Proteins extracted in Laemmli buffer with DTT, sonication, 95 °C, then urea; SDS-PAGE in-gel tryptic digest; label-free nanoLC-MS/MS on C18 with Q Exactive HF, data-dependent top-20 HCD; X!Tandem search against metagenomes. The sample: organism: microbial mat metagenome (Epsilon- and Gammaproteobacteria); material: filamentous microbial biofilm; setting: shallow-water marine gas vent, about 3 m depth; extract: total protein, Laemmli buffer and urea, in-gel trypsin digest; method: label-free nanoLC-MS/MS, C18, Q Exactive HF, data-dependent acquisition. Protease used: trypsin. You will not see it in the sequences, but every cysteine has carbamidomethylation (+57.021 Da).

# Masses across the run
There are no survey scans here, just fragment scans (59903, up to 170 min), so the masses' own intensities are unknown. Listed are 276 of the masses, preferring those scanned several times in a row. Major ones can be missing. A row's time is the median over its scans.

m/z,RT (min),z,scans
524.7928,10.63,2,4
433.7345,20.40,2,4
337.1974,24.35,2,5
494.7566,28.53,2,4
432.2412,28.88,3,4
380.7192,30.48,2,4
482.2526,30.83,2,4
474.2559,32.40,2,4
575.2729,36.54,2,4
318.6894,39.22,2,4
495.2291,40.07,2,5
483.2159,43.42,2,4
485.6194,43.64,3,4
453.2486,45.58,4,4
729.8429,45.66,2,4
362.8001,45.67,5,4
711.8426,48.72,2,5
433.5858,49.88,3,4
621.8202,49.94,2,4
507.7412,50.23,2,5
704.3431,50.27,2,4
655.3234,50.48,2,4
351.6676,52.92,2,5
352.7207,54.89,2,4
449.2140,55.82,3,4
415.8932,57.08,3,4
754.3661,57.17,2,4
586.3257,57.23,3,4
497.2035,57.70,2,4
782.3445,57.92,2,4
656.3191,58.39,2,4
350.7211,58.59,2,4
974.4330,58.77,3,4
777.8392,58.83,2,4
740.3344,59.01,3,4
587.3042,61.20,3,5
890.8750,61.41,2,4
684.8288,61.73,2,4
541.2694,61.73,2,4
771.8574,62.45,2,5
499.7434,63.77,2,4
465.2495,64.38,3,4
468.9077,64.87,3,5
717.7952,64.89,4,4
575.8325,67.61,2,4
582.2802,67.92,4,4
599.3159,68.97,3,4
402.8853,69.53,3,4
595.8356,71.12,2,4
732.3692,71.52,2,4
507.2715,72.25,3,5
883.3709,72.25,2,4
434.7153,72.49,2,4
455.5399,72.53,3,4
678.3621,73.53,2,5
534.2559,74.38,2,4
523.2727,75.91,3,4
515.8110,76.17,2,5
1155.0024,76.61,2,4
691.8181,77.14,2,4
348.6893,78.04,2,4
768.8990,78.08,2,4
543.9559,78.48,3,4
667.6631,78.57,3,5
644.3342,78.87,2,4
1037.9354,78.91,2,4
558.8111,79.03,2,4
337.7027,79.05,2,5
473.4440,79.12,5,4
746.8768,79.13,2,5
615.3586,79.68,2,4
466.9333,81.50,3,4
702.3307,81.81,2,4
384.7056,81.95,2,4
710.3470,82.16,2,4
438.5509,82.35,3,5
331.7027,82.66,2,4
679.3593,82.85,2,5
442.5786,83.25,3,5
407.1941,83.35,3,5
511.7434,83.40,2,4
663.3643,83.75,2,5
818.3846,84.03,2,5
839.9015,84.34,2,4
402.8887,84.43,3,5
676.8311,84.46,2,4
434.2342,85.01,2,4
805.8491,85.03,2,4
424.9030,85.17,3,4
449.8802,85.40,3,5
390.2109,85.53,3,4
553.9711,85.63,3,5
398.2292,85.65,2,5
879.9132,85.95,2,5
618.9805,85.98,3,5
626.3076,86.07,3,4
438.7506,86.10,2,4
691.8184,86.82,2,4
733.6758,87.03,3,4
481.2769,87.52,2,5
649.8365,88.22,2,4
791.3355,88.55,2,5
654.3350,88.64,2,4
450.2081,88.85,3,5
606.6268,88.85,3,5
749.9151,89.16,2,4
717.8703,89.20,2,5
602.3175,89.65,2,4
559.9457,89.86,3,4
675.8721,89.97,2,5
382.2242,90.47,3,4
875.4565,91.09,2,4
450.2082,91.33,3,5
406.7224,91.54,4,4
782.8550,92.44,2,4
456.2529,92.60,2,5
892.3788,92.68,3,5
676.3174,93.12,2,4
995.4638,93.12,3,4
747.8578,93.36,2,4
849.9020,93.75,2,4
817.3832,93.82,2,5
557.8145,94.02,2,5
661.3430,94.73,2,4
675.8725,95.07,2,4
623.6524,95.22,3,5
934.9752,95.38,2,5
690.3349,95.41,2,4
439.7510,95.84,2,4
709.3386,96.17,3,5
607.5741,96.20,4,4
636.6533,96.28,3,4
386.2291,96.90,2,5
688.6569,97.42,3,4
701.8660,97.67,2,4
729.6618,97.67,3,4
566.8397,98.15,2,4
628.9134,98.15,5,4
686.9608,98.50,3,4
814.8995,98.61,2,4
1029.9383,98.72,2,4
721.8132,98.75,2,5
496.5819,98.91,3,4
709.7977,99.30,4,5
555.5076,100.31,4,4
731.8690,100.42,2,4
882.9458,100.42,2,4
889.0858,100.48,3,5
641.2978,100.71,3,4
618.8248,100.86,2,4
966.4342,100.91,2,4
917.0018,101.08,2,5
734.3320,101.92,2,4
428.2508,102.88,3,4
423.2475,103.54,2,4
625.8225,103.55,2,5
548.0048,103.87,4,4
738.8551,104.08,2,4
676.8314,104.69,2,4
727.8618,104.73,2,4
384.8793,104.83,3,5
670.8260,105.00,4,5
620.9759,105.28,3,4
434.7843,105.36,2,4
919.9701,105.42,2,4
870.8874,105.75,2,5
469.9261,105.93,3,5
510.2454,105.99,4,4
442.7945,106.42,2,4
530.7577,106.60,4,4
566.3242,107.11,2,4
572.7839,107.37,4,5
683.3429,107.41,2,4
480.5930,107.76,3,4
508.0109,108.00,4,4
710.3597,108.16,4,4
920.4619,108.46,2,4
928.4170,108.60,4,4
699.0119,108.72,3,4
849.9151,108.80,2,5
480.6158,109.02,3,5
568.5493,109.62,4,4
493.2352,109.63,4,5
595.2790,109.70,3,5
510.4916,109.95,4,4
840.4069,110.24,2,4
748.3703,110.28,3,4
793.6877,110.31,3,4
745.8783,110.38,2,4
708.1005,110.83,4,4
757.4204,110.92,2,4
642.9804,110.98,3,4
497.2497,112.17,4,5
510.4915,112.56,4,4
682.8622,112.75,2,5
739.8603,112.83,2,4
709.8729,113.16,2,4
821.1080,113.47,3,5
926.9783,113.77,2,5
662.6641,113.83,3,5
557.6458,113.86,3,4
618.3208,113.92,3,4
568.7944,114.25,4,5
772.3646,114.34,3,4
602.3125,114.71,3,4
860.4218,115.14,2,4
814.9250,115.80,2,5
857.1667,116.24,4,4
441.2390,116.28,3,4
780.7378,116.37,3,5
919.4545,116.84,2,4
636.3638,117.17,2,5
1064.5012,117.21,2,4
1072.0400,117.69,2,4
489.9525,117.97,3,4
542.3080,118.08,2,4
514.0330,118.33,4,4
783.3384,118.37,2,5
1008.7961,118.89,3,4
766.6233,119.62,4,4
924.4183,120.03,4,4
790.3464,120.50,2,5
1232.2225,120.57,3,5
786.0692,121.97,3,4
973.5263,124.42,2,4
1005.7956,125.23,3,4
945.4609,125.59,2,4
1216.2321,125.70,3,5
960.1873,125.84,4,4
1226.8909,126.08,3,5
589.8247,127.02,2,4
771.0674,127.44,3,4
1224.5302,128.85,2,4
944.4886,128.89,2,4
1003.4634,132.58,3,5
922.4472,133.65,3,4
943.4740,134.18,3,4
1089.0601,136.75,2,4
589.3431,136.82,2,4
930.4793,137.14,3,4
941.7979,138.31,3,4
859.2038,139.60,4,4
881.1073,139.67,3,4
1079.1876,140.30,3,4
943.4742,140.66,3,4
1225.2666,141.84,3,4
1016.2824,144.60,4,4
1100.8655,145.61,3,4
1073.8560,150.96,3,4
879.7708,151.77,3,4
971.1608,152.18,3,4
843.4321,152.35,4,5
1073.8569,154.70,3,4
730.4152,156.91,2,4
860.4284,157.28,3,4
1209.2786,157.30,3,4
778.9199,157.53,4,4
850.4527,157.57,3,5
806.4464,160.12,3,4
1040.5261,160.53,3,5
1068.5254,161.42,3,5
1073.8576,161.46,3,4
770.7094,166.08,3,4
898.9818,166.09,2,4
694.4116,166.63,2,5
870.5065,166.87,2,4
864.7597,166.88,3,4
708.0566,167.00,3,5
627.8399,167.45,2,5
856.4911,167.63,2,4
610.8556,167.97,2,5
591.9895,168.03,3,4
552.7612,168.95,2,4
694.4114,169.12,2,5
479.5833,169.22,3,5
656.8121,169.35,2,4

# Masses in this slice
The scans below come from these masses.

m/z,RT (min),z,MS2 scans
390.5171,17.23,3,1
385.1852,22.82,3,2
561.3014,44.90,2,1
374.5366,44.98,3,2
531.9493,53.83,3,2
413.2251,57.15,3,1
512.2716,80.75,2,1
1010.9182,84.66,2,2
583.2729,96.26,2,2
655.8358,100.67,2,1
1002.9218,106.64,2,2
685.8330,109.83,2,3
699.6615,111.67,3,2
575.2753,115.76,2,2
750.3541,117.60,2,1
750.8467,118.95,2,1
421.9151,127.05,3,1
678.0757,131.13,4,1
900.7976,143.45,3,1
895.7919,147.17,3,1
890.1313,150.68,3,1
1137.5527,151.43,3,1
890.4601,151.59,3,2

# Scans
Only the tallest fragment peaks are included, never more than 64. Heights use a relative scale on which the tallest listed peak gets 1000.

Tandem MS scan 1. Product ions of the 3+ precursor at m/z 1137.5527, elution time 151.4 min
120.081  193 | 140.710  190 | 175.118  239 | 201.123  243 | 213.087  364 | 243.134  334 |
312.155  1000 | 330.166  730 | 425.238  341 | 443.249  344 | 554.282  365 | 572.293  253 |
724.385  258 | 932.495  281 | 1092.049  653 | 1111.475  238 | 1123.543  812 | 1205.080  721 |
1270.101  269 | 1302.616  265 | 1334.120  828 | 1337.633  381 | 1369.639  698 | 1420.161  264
What each peak is:
175.118: y1
201.123: TV internal
213.087: b2-H2O
243.134: IE internal
312.155: b3-H2O
330.166: b3
425.238: b4-H2O
443.249: b4
554.282: b5-H2O
572.293: b5
724.385: b7-H2O
932.495: y8
1123.543: y19²⁺
1205.080: y20²⁺
1334.120: y22²⁺
1337.633: y23-CH4SO²⁺
1369.639: y23²⁺
Peptide: ETVIEVAEEYPEVELTHMYVDNAAM(ox)QLIR via the M+2 peak, 0.90

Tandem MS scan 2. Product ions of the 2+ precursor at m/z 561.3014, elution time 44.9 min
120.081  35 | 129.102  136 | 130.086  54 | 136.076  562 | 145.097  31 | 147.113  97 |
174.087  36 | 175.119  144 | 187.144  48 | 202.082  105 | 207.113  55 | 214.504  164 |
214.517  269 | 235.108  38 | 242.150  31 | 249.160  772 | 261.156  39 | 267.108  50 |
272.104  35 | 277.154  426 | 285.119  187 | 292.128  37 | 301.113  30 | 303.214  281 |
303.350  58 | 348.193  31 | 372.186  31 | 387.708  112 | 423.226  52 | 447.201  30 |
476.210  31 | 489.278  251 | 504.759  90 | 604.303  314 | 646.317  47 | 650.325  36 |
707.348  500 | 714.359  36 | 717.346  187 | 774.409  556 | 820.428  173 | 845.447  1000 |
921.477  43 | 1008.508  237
What each peak is:
129.102: y1-H2O
130.086: y1-NH3
136.076: Imm-Y
147.113: y1
207.113: YA-CO internal
235.108: YA internal
242.150: AGI internal
249.160: a2
277.154: b2
292.128: YAG internal
303.214: y2
348.193: b3
387.708: y7²⁺
423.226: y8²⁺
489.278: y4
504.759: y9²⁺
604.303: y5
774.409: y7
845.447: y8
1008.508: y9
Peptide: IYAGIDADRK, 0.99

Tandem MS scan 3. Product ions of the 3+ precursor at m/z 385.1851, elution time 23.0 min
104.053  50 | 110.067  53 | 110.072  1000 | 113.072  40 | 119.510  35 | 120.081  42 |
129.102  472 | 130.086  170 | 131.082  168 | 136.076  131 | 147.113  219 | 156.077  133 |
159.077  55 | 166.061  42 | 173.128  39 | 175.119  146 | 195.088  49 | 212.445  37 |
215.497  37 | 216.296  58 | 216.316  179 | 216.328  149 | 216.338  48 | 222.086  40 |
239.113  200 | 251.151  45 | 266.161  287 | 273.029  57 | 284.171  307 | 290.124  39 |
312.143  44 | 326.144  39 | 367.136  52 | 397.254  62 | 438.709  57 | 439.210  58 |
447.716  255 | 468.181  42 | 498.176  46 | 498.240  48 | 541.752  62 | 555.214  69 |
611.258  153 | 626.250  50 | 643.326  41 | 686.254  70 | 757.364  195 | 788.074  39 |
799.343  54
What each peak is:
104.053: Imm-M
110.072: Imm-H
129.102: y1-H2O
130.086: y1-NH3
131.082: a2
147.113: y1
159.077: b2
239.113: TH internal
251.151: IH internal
266.161: y2-H2O
284.171: y2
326.144: STH internal
367.136: HND internal
397.254: y3
438.709: y7-H2O²⁺
439.210: y7-H2O²⁺ M+1
447.716: y7²⁺
468.181: THND internal
498.176: HNDM internal
498.240: y8²⁺
541.752: y9²⁺
626.250: b6
643.326: y5
757.364: y6
Peptide: ASTHNDMIHK, 0.99

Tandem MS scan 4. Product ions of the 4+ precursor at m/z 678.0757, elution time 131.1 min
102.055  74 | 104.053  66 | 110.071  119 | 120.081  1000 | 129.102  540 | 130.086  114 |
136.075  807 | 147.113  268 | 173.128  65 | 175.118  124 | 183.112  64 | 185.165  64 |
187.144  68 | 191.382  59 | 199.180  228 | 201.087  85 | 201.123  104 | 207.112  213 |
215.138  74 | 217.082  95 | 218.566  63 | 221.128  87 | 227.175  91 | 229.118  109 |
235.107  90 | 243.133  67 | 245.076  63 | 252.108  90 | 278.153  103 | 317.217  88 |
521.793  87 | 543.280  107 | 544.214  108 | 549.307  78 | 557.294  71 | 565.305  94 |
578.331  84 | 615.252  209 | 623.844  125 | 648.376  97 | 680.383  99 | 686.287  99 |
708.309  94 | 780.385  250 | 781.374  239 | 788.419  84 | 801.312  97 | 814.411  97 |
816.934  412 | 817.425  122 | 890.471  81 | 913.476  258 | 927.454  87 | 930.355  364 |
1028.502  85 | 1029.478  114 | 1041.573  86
What each peak is:
102.055: Imm-E
104.053: Imm-M
110.071: Imm-H
120.081: Imm-F
129.102: y1-H2O
130.086: y1-NH3
136.075: Imm-Y
147.113: y1
207.112: YA-CO internal
215.138: EL-CO internal
217.082: SE internal
235.107: YA internal
243.133: EL internal
245.076: DE internal
252.108: b2
278.153: y2
544.214: b4
549.307: y5
615.252: b5
623.844: y12²⁺
648.376: y6
680.383: y13²⁺
686.287: b6
788.419: y15²⁺
801.312: b7
816.934: y16²⁺
890.471: y17²⁺
930.355: b8
Peptide: HNEYAADEFGSELGGKENLVSALMK, 0.99

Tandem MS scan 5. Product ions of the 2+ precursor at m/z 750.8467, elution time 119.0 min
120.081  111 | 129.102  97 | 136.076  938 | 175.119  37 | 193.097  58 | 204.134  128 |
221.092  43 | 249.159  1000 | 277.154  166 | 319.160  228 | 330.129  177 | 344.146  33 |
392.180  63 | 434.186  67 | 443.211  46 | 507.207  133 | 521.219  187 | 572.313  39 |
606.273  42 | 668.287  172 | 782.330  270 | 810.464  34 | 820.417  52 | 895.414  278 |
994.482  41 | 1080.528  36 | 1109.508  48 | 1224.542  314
What each peak is:
120.081: Imm-F
129.102: y1-H2O
136.076: Imm-Y
204.134: y2
249.159: a2
277.154: b2
319.160: y3
330.129: DDV internal
344.146: IDD internal
392.180: b3
434.186: y4
443.211: IDDV internal
507.207: b4
521.219: y5
606.273: b5
668.287: y6
782.330: y7
895.414: y8
994.482: y9
1109.508: y10
1224.542: y11
Peptide: YIDDVLNFSDN(deam)GK, 0.99

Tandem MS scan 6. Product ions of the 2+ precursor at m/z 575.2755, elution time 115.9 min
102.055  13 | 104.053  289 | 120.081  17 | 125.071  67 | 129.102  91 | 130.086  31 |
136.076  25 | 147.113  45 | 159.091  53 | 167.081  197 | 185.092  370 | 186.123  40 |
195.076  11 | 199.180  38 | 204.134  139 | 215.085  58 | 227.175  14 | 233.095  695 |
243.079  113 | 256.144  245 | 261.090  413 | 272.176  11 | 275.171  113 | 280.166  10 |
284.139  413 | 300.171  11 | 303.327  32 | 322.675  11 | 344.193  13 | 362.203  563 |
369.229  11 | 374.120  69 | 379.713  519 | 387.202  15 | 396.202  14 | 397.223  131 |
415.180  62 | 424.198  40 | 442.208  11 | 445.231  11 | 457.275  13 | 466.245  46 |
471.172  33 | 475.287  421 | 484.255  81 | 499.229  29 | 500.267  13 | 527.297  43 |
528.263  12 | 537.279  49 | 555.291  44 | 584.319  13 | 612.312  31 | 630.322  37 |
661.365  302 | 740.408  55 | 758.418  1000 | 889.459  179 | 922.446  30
What each peak is:
102.055: a1
104.053: Imm-M
129.102: y1-H2O
130.086: y1-NH3
147.113: y1
159.091: Imm-W
186.123: y2-H2O
204.134: y2
233.095: a2
243.079: b2-H2O
256.144: PW-CO internal
261.090: b2
272.176: WI-CO internal
275.171: y3
284.139: PW internal
300.171: WI internal
322.675: y6-NH3²⁺
344.193: y4-H2O
362.203: y4
374.120: b3-H2O
379.713: y7²⁺
387.202: WIS internal
397.223: PWI internal
415.180: MPW internal
445.231: y8²⁺
457.275: y5-H2O
471.172: b4-H2O
475.287: y5
484.255: PWIS internal
528.263: MPWI internal
555.291: PWISA internal
612.312: PWISAG internal
661.365: y6
740.408: y7-H2O
758.418: y7
889.459: y8
Peptide: EMMPWISAGK, 0.99

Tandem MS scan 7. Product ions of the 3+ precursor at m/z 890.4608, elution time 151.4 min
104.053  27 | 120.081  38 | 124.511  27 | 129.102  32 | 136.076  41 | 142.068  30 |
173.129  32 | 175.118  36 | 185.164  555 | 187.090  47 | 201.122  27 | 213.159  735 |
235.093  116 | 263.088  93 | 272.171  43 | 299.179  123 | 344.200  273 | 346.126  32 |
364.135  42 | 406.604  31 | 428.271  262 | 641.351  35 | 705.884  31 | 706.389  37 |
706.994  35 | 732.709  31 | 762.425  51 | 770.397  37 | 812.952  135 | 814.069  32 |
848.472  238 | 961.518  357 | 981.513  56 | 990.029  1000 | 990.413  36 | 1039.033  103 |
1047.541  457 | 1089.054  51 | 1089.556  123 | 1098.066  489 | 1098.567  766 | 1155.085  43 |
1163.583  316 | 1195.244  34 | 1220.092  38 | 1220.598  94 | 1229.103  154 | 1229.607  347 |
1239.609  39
What each peak is:
104.053: Imm-M
175.118: y1
185.164: a2
213.159: b2
235.093: MM-CO internal
263.088: MM internal
272.171: y2
344.200: b3
346.126: MMT-H2O internal
364.135: MMT internal
428.271: y3
961.518: y17²⁺
981.513: y18-NH3²⁺
990.029: y18²⁺
1039.033: y19-NH3²⁺
1047.541: y19²⁺
1089.054: y20-H2O²⁺
1089.556: y20-NH3²⁺
1098.066: y20²⁺
1098.567: y20²⁺ M+1
1163.583: y21²⁺
1220.092: y22-H2O²⁺
1220.598: y22-NH3²⁺
1229.103: y22²⁺
1229.607: y22²⁺ M+1
1239.609: b23-NH3²⁺
Peptide: VIMMTN(deam)GPDATIGEILEVNLERPR, 0.90

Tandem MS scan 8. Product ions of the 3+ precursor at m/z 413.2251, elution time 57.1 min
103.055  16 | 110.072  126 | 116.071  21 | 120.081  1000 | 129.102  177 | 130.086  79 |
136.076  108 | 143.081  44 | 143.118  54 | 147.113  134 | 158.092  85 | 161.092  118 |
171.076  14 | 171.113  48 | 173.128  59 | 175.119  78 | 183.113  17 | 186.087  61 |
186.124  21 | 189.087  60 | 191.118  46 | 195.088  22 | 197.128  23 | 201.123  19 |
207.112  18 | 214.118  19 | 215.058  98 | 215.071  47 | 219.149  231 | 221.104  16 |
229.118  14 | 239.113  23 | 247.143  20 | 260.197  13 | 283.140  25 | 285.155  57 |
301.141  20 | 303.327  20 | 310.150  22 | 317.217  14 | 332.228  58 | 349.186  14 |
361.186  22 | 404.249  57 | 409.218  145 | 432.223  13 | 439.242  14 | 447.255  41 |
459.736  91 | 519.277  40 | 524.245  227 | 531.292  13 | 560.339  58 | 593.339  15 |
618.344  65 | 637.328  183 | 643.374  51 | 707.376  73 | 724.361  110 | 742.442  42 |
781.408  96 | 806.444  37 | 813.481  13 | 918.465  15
What each peak is:
120.081: Imm-F
129.102: y1-H2O
130.086: y1-NH3
147.113: y1
219.149: a2
247.143: b2
285.155: VNA internal
332.228: y3
361.186: b3
432.223: b4
439.242: y8²⁺
447.255: y4
531.292: b5
560.339: y5
643.374: y6-CH4SO
707.376: y6
742.442: y7-CH4SO
806.444: y7
813.481: y8-CH4SO
Peptide: FVNAVM(ox)LDGKK, 0.99

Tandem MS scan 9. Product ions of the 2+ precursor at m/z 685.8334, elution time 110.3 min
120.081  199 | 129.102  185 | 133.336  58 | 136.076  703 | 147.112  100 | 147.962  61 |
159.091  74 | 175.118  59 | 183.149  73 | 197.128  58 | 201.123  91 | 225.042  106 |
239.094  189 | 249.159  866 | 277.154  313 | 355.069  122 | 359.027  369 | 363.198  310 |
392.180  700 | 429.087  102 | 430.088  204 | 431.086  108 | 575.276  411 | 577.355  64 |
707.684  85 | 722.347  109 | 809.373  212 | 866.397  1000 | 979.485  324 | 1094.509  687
What each peak is:
120.081: Imm-F
136.076: Imm-Y
175.118: y1
249.159: a2
277.154: b2
363.198: y3
392.180: b3
575.276: y5
722.347: y6
809.373: y7
866.397: y8
979.485: y9
1094.509: y10
Peptide: YIDIGSFPDTSR, 0.99

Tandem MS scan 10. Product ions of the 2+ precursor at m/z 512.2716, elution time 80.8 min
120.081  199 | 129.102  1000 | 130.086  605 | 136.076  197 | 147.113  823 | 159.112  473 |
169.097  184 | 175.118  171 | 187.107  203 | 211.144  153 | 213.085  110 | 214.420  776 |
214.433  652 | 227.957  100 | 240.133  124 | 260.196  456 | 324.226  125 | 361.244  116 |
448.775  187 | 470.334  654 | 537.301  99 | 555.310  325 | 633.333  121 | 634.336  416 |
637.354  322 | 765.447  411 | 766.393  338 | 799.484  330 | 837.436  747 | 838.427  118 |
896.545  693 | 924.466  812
What each peak is:
120.081: Imm-F
129.102: y1-H2O
130.086: y1-NH3
147.113: y1
159.112: a2
169.097: b2-H2O
187.107: b2
240.133: b3-H2O
260.196: y2
361.244: y3
637.354: y5
766.393: y6
837.436: y7
924.466: y8
Peptide: VSAEEFTLK, 0.98
Probably mixed in: KPDLTPLLK (2+), giving y4 470.334, b5 555.310, b7 765.447, y8 896.545

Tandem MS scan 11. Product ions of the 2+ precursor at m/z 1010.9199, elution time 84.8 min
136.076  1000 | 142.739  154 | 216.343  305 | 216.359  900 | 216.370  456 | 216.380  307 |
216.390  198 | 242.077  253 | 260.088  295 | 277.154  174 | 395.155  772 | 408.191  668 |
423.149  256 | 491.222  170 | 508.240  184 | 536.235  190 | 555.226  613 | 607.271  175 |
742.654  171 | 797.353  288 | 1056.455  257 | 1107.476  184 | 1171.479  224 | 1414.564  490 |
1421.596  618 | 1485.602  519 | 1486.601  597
What each peak is:
136.076: Imm-Y
242.077: b3-H2O
260.088: b3
277.154: YL internal
395.155: a4
408.191: y3
423.149: b4
508.240: a5
536.235: b5
555.226: y4
607.271: b6
797.353: y6
1056.455: y8
1107.476: y9-CH4SO
1171.479: y9
1414.564: y11
1421.596: y12-CH4SO
1485.602: y12
1486.601: y12 M+1
Peptide: GSDYLADQDCVELM(ox)CTK, 0.99

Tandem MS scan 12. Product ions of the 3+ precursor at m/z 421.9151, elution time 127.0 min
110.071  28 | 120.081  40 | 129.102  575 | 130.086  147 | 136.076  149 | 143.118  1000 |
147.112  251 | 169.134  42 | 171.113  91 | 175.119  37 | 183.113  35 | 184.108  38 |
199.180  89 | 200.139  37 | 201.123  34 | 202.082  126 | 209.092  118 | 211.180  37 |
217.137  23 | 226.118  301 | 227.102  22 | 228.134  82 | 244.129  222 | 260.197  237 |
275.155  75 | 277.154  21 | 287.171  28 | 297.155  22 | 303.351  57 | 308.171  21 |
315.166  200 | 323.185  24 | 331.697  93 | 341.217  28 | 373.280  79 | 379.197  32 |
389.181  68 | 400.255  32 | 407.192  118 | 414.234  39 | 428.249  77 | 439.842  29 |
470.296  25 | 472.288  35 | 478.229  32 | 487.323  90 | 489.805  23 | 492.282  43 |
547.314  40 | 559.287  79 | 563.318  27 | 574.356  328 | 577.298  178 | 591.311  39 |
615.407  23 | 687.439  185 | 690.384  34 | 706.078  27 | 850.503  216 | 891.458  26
What each peak is:
129.102: y1-H2O
130.086: y1-NH3
136.076: Imm-Y
143.118: a2
147.112: y1
171.113: b2
183.113: LS-H2O internal
200.139: NI-CO internal
201.123: LS internal
202.082: SN internal
228.134: NI internal
244.129: DK internal
260.197: y2
277.154: YL internal
297.155: LSN-H2O internal
315.166: LSN internal
341.217: NII internal
373.280: y3
407.192: DKY internal
414.234: b4
428.249: LSNI internal
470.296: y4-NH3
478.229: YLSN internal
487.323: y4
489.805: y8²⁺
492.282: KYLS internal
547.314: y9²⁺
559.287: b5-H2O
574.356: y5
577.298: b5
687.439: y6
690.384: b6
850.503: y7
891.458: b8
Peptide: GLDKYLSNIIK, 0.50; GLDKYLSNLIK, 0.50

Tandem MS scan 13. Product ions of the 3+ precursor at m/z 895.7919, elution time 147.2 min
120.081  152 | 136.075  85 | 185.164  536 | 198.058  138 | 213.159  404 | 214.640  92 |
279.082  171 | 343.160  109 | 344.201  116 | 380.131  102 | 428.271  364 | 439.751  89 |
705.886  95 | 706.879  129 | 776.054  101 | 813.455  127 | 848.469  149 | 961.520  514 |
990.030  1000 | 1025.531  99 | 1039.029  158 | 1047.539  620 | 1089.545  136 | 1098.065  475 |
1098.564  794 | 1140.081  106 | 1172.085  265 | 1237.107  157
Compared with scan 7, the neutral mass is about 15.99 Da heavier. The peaks in common include that scan's b2, b3, y3, y17²⁺, y18²⁺, y19²⁺ and y20²⁺. Shifted by that mass, divided by the ion's charge: that scan's y22²⁺ to 1237.107.
What each peak is:
185.164: a2
213.159: b2
214.640: y3²⁺
279.082: MM(ox) internal
343.160: EVN internal
344.201: b3
380.131: MM(ox)T internal
428.271: y3
961.520: y17²⁺
990.030: y18²⁺
1039.029: y19-NH3²⁺
1047.539: y19²⁺
1089.545: y20-NH3²⁺
1098.065: y20²⁺
1098.564: y20²⁺ M+1
1237.107: y22²⁺
Peptide: VIMM(ox)TN(deam)GPDATIGEILEVNLERPR, 0.80; VIM(ox)MTN(deam)GPDATIGEILEVNLERPR, 0.10

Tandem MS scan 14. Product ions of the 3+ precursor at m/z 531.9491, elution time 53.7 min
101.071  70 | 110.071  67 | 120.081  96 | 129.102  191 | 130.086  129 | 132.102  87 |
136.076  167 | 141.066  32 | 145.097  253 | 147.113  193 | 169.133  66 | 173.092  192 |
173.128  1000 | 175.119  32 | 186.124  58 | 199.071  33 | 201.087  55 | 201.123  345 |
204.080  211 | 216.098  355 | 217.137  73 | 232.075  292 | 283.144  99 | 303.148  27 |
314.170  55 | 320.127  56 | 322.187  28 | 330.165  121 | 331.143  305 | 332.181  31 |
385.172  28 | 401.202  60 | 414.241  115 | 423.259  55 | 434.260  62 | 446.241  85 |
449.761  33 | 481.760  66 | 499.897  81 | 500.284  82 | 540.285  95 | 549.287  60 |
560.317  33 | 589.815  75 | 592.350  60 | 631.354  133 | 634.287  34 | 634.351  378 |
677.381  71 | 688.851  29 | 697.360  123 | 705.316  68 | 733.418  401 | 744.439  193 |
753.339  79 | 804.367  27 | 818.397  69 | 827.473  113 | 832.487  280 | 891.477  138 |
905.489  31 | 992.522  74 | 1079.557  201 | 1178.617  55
What each peak is: none
Peptide: no peptide assigned

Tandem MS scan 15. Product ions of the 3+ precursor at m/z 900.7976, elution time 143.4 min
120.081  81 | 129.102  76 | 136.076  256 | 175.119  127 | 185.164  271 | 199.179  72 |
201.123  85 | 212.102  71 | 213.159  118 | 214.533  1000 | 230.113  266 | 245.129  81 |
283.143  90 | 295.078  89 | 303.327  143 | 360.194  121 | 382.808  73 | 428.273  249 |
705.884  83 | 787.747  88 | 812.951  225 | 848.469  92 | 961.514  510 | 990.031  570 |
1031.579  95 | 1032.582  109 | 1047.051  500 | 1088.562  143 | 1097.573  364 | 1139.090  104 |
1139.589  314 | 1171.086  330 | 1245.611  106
Relative to scan 7, the neutral mass is about 31.01 Da heavier. The peaks in common include that scan's b2, y1, y3, y17²⁺ and y18²⁺.
What each peak is:
175.119: y1
185.164: a2
213.159: b2
295.078: M(ox)M(ox) internal
360.194: b3
428.273: y3
961.514: y17²⁺
990.031: y18²⁺
1047.051: y19²⁺
1088.562: y20-H2O²⁺
1097.573: y20²⁺
1139.090: y21-CH4SO²⁺
1171.086: y21²⁺
Peptide: VIM(ox)M(ox)TNGPDATIGEILEVNLERPR, 0.90

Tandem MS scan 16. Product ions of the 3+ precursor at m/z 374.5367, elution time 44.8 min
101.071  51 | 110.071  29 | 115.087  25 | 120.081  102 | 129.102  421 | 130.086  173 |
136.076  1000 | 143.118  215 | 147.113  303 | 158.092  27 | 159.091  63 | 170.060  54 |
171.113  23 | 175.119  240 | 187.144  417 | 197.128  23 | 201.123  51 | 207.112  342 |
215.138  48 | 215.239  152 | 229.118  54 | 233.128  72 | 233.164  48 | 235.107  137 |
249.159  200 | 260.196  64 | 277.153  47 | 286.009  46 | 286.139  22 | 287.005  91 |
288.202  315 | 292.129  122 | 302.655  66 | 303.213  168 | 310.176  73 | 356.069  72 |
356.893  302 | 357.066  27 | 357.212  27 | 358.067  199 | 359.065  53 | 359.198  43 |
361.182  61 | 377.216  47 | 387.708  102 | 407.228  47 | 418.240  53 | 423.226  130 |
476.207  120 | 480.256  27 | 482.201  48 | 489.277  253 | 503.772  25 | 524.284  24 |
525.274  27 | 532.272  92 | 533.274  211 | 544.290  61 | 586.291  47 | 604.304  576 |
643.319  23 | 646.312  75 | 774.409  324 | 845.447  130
Same neutral mass as scan 2, in a different charge state and at about the same time. The peaks in common include scan 2's y1, y2, y4, y5, y7, y7²⁺, y8 and y8²⁺.
What each peak is:
129.102: y1-H2O
130.086: y1-NH3
136.076: Imm-Y
143.118: GI-CO internal
147.113: y1
171.113: GI internal
201.123: ID-CO internal
207.112: YA-CO internal
229.118: ID internal
235.107: YA internal
249.159: a2
277.153: b2
286.139: GID internal
292.129: YAG internal
302.655: y5²⁺
303.213: y2
359.198: y6²⁺
387.708: y7²⁺
418.240: y3
423.226: y8²⁺
489.277: y4
586.291: y5-H2O
604.304: y5
774.409: y7
845.447: y8
Peptide: IYAGIDADRK, 0.99

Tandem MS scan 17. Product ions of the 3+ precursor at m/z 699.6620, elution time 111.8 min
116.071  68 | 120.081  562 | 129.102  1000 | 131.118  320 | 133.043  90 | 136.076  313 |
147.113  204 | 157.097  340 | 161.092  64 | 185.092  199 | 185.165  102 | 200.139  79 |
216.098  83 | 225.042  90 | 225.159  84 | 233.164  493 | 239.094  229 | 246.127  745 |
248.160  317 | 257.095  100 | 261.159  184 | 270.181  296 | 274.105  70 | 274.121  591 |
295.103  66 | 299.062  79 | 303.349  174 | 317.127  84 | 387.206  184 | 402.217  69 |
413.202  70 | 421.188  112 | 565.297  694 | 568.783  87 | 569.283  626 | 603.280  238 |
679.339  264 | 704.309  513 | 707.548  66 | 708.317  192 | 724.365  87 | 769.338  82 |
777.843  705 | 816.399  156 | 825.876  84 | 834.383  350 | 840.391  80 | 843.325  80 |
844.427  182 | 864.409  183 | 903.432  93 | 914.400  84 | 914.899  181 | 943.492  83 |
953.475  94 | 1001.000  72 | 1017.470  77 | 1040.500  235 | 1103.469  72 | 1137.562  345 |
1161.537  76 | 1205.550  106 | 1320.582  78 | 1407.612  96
What each peak is:
116.071: y2-NH3²⁺
120.081: Imm-F
129.102: a2
133.043: Imm-C(cam)
136.076: Imm-Y
147.113: y1
157.097: b2
216.098: TN internal
233.164: LF-CO internal
246.127: LC-CO internal
248.160: y2
261.159: LF internal
270.181: b3
274.121: LC internal
387.206: LCL internal
421.188: CLF internal
565.297: y5
603.280: y11²⁺
679.339: y6
704.309: y13²⁺
769.338: y14-NH3²⁺
777.843: y14²⁺
816.399: y7
825.876: y15-NH3²⁺
834.383: y15²⁺
903.432: y8
914.400: y16²⁺
914.899: y16²⁺ M+1
1017.470: y9
1205.550: y11
1320.582: y12
1407.612: y13
Peptide: GVLCLFSDSTNSHNPGYTK, 0.99

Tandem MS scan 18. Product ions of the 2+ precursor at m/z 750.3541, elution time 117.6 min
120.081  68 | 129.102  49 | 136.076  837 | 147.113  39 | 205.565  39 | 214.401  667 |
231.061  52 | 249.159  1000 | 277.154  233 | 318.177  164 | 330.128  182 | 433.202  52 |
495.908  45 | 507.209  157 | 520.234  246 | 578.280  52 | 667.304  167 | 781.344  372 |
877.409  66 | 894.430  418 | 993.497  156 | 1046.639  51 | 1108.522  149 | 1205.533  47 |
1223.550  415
Against scan 5, this peptide measures about 0.99 Da lighter. Shared peaks include that scan's b2 and b4. Moved by the same mass: that scan's y3 to 318.177, y4 to 433.202, y5 to 520.234, y6 to 667.304, y7 to 781.344.
What each peak is:
120.081: Imm-F
129.102: y1-H2O
136.076: Imm-Y
147.113: y1
231.061: DD internal
249.159: a2
277.154: b2
318.177: y3
330.128: DDV internal
433.202: y4
507.209: b4
520.234: y5
667.304: y6
781.344: y7
877.409: y8-NH3
894.430: y8
993.497: y9
1108.522: y10
1205.533: y11-H2O
1223.550: y11
Peptide: YIDDVLNFSDNGK, 0.99

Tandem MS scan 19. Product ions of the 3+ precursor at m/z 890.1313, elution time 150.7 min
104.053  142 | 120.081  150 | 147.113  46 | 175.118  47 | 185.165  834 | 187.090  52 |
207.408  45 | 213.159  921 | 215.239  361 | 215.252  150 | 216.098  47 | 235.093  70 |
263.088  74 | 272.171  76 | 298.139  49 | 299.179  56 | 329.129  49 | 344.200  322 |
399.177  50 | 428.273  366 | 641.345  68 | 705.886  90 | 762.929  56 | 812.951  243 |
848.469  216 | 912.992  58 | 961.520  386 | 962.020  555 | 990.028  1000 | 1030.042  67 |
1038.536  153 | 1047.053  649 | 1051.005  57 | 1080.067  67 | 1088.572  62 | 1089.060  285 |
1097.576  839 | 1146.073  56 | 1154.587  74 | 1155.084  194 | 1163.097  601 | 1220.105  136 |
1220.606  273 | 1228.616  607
Against scan 7, this peptide measures about 0.99 Da lighter. Recurring here: that scan's b2, b3, y1, y2, y3, y17²⁺ and y18²⁺. Moved by the same mass, divided by the ion's charge: scan 7's y19²⁺ to 1047.053, y20²⁺ to 1097.576, y21²⁺ to 1163.097, y22²⁺ to 1228.616.
What each peak is:
104.053: Imm-M
175.118: y1
185.165: a2
213.159: b2
216.098: TN internal
235.093: MM-CO internal
263.088: MM internal
272.171: y2
344.200: b3
428.273: y3
912.992: y16²⁺
961.520: y17²⁺
962.020: y17²⁺ M+1
990.028: y18²⁺
1038.536: y19-NH3²⁺
1047.053: y19²⁺
1088.572: y20-H2O²⁺
1089.060: y20-NH3²⁺
1097.576: y20²⁺
1154.587: y21-NH3²⁺
1155.084: y21-NH3²⁺ M+1
1163.097: y21²⁺
1220.105: y22-NH3²⁺
1220.606: y22-NH3²⁺ M+1
1228.616: y22²⁺
Peptide: VIMMTNGPDATIGEILEVNLERPR, 0.90

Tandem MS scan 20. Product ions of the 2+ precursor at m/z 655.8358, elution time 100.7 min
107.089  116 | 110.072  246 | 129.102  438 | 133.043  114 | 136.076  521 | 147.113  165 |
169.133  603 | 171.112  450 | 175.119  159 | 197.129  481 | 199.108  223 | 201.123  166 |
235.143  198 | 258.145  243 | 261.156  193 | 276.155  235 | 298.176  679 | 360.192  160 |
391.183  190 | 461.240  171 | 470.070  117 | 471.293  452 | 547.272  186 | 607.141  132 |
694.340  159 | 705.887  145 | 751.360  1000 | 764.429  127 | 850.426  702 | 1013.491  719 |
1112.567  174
What each peak is:
129.102: y1-H2O
136.076: Imm-Y
147.113: y1
169.133: PV-CO internal
171.112: a2
197.129: PV internal
199.108: b2
258.145: y2-H2O
276.155: y2
298.176: b3
360.192: PVY internal
391.183: y3
461.240: b4
547.272: y5
694.340: y6
751.360: y7
850.426: y8
1013.491: y9
1112.567: y10
Peptide: TPVYVGFGVDEK, 0.99

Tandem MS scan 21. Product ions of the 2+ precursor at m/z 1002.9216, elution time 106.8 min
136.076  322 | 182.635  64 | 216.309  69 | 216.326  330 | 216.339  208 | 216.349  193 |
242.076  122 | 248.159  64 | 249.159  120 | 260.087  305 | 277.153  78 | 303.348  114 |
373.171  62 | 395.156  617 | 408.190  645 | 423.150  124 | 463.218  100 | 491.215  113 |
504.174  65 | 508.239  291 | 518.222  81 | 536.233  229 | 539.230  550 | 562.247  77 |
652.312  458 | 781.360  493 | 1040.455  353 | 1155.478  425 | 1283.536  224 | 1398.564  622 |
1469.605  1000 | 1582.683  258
Compared with scan 11, the neutral mass is about 16.00 Da lighter. Recurring here: scan 11's b3, b4, b5 and y3. Moved by the same mass: that scan's y4 to 539.230, y6 to 781.360, y8 to 1040.455, y9 to 1155.478, y11 to 1398.564.
What each peak is:
136.076: Imm-Y
242.076: b3-H2O
248.159: y2
249.159: YL-CO internal
260.087: b3
277.153: YL internal
395.156: a4
408.190: y3
423.150: b4
463.218: DYLA internal
504.174: DCVE internal
508.239: a5
518.222: b5-H2O
536.233: b5
539.230: y4
652.312: y5
781.360: y6
1040.455: y8
1155.478: y9
1283.536: y10
1398.564: y11
1469.605: y12
1582.683: y13
Peptide: GSDYLADQDCVELMCTK, 0.99

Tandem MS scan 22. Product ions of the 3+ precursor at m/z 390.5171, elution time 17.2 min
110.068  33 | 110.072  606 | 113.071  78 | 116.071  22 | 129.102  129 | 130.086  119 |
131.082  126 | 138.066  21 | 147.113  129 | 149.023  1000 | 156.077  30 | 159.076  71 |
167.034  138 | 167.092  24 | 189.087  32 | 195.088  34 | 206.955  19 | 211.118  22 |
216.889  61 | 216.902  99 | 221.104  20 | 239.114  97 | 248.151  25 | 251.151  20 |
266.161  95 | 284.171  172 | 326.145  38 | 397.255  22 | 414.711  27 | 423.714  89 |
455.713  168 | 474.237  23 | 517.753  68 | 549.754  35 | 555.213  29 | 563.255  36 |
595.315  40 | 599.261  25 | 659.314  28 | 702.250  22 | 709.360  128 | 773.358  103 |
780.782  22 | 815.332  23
Compared with scan 3, the neutral mass is about 16.00 Da heavier. The peaks in common include that scan's b2, y1, y2 and y3. Shifted by that mass, divided by the ion's charge: scan 3's y5 to 659.314, y6 to 773.358, y7²⁺ to 455.713, y9²⁺ to 549.754.
What each peak is:
110.072: Imm-H
129.102: y1-H2O
130.086: y1-NH3
131.082: a2
147.113: y1
159.076: b2
266.161: y2-H2O
284.171: y2
326.145: STH internal
397.255: y3
423.714: y7-CH4SO²⁺
455.713: y7²⁺
517.753: y9-CH4SO²⁺
549.754: y9²⁺
595.315: y5-CH4SO
659.314: y5
709.360: y6-CH4SO
773.358: y6
Peptide: ASTHNDM(ox)IHK, 0.99

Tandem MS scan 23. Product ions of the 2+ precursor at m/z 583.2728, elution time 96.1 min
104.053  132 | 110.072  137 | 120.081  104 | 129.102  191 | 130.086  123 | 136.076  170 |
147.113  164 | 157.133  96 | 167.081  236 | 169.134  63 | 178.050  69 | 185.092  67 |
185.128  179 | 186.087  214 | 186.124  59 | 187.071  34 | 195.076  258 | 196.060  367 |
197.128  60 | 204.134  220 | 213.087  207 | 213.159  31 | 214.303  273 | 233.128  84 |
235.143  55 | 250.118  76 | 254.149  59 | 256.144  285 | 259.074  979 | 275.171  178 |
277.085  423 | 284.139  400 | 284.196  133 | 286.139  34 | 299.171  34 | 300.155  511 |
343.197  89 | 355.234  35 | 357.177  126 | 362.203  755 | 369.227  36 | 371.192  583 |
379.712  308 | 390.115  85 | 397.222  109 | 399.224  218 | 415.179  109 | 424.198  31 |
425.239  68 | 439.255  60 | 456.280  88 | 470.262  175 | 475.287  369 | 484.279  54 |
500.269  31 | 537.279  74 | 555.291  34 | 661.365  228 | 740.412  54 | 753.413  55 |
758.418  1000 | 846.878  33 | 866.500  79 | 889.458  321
Relative to scan 6, this peptide measures about 15.99 Da heavier. Shared peaks include scan 6's y2, y3, y4, y5, y6, y7, y7²⁺ and y8. Moved by the same mass: that scan's b2 to 277.085.
What each peak is:
104.053: Imm-M
129.102: y1-H2O
130.086: y1-NH3
147.113: y1
186.124: y2-H2O
204.134: y2
213.087: b2-CH4SO
256.144: PW-CO internal
259.074: b2-H2O
275.171: y3
277.085: b2
284.139: PW internal
362.203: y4
379.712: y7²⁺
390.115: b3-H2O
397.222: PWI internal
415.179: MPW internal
475.287: y5
555.291: PWISA internal
661.365: y6
740.412: y7-H2O
758.418: y7
889.458: y8
Peptide: EM(ox)MPWISAGK, 0.99

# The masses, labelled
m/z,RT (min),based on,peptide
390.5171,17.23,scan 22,ASTHNDM(ox)IHK
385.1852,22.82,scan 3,ASTHNDMIHK
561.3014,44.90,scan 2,IYAGIDADRK
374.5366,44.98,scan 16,IYAGIDADRK
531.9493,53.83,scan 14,unknown
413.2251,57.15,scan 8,FVNAVM(ox)LDGKK
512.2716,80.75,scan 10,VSAEEFTLK
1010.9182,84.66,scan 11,GSDYLADQDCVELM(ox)CTK
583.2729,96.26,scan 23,EM(ox)MPWISAGK
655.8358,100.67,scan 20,TPVYVGFGVDEK
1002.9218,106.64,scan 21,GSDYLADQDCVELMCTK
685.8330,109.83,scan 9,YIDIGSFPDTSR
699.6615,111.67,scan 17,GVLCLFSDSTNSHNPGYTK
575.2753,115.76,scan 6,EMMPWISAGK
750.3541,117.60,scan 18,YIDDVLNFSDNGK
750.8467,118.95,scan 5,YIDDVLNFSDN(deam)GK
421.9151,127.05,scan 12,GLDKYLSNIIK (I or L uncertain)
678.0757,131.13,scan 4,HNEYAADEFGSELGGKENLVSALMK
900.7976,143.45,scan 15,VIM(ox)M(ox)TNGPDATIGEILEVNLERPR
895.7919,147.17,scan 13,VIMM(ox)TN(deam)GPDATIGEILEVNLERPR (site uncertain)
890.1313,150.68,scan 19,VIMMTNGPDATIGEILEVNLERPR
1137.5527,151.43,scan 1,ETVIEVAEEYPEVELTHMYVDNAAM(ox)QLIR via the M+2 peak
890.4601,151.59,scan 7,VIMMTN(deam)GPDATIGEILEVNLERPR